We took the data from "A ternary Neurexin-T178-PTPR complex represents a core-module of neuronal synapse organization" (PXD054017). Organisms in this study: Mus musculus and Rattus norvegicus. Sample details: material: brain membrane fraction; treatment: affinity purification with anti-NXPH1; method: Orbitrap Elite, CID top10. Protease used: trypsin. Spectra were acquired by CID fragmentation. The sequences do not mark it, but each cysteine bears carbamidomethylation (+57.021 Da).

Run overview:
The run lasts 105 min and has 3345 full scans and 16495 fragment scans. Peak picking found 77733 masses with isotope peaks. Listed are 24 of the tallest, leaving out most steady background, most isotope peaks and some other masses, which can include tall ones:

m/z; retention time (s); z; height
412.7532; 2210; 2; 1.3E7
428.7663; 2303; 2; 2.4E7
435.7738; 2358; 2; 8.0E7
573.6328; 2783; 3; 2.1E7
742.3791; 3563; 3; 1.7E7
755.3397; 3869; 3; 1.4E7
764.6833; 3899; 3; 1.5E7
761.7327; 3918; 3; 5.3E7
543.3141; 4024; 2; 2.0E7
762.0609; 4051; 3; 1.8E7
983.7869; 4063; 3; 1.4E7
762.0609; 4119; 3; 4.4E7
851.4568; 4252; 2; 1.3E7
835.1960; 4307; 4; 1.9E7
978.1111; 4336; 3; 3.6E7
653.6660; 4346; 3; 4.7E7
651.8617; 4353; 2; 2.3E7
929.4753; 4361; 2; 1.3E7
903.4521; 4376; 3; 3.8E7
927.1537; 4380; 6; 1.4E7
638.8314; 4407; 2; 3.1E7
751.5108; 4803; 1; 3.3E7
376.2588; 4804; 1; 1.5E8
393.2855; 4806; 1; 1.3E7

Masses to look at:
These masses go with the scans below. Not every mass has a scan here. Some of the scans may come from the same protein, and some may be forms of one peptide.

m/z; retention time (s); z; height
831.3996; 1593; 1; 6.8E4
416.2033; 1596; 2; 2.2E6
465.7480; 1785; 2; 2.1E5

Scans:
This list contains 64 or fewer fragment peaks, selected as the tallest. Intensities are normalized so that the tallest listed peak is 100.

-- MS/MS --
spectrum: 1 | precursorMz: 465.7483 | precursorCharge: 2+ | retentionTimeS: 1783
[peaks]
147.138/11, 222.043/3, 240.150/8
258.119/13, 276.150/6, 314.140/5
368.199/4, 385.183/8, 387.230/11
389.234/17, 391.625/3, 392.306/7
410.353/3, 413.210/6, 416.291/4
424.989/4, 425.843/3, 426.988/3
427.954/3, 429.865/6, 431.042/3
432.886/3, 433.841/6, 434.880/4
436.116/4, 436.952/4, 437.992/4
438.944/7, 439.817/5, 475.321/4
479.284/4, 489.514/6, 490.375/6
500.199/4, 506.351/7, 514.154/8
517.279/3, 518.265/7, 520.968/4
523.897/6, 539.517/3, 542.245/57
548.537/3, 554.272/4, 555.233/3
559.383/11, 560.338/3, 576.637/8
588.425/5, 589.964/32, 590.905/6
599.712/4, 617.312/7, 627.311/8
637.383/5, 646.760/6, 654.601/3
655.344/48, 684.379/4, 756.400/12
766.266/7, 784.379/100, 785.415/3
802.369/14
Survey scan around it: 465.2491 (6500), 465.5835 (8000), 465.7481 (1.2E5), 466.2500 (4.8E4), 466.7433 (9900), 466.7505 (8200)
Peak assignments: 276.150 [y2], 314.140 [b2], 387.230 [y6++], 389.234 [y3], 413.210 [b3], 518.265 [y4], 542.245 [b4], 655.344 [b5], 756.400 [y6-NH3], 784.379 [b6]
Potential peptides:
  [Formyl]-ERVELEK [moderate, 65%]

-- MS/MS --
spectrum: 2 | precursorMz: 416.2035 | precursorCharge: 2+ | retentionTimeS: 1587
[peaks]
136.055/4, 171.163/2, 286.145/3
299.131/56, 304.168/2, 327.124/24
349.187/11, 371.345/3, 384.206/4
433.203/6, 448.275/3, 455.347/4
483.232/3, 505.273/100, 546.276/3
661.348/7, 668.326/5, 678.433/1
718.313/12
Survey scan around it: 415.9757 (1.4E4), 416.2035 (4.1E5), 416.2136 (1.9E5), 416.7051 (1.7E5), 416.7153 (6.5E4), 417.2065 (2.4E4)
Peak assignments: 299.131 [a2], 327.124 [b2], 349.187 [y3], 483.232 [b4], 505.273 [y5], 668.326 [y6]
Potential peptides:
  YYGVSSR [high, 95%]

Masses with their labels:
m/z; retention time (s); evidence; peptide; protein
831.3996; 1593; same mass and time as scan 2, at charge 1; YYGVSSR; Bsn
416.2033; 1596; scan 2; YYGVSSR; Bsn
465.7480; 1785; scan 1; [Formyl]-ERVELEK (uncertain); Bsn, if the peptide is right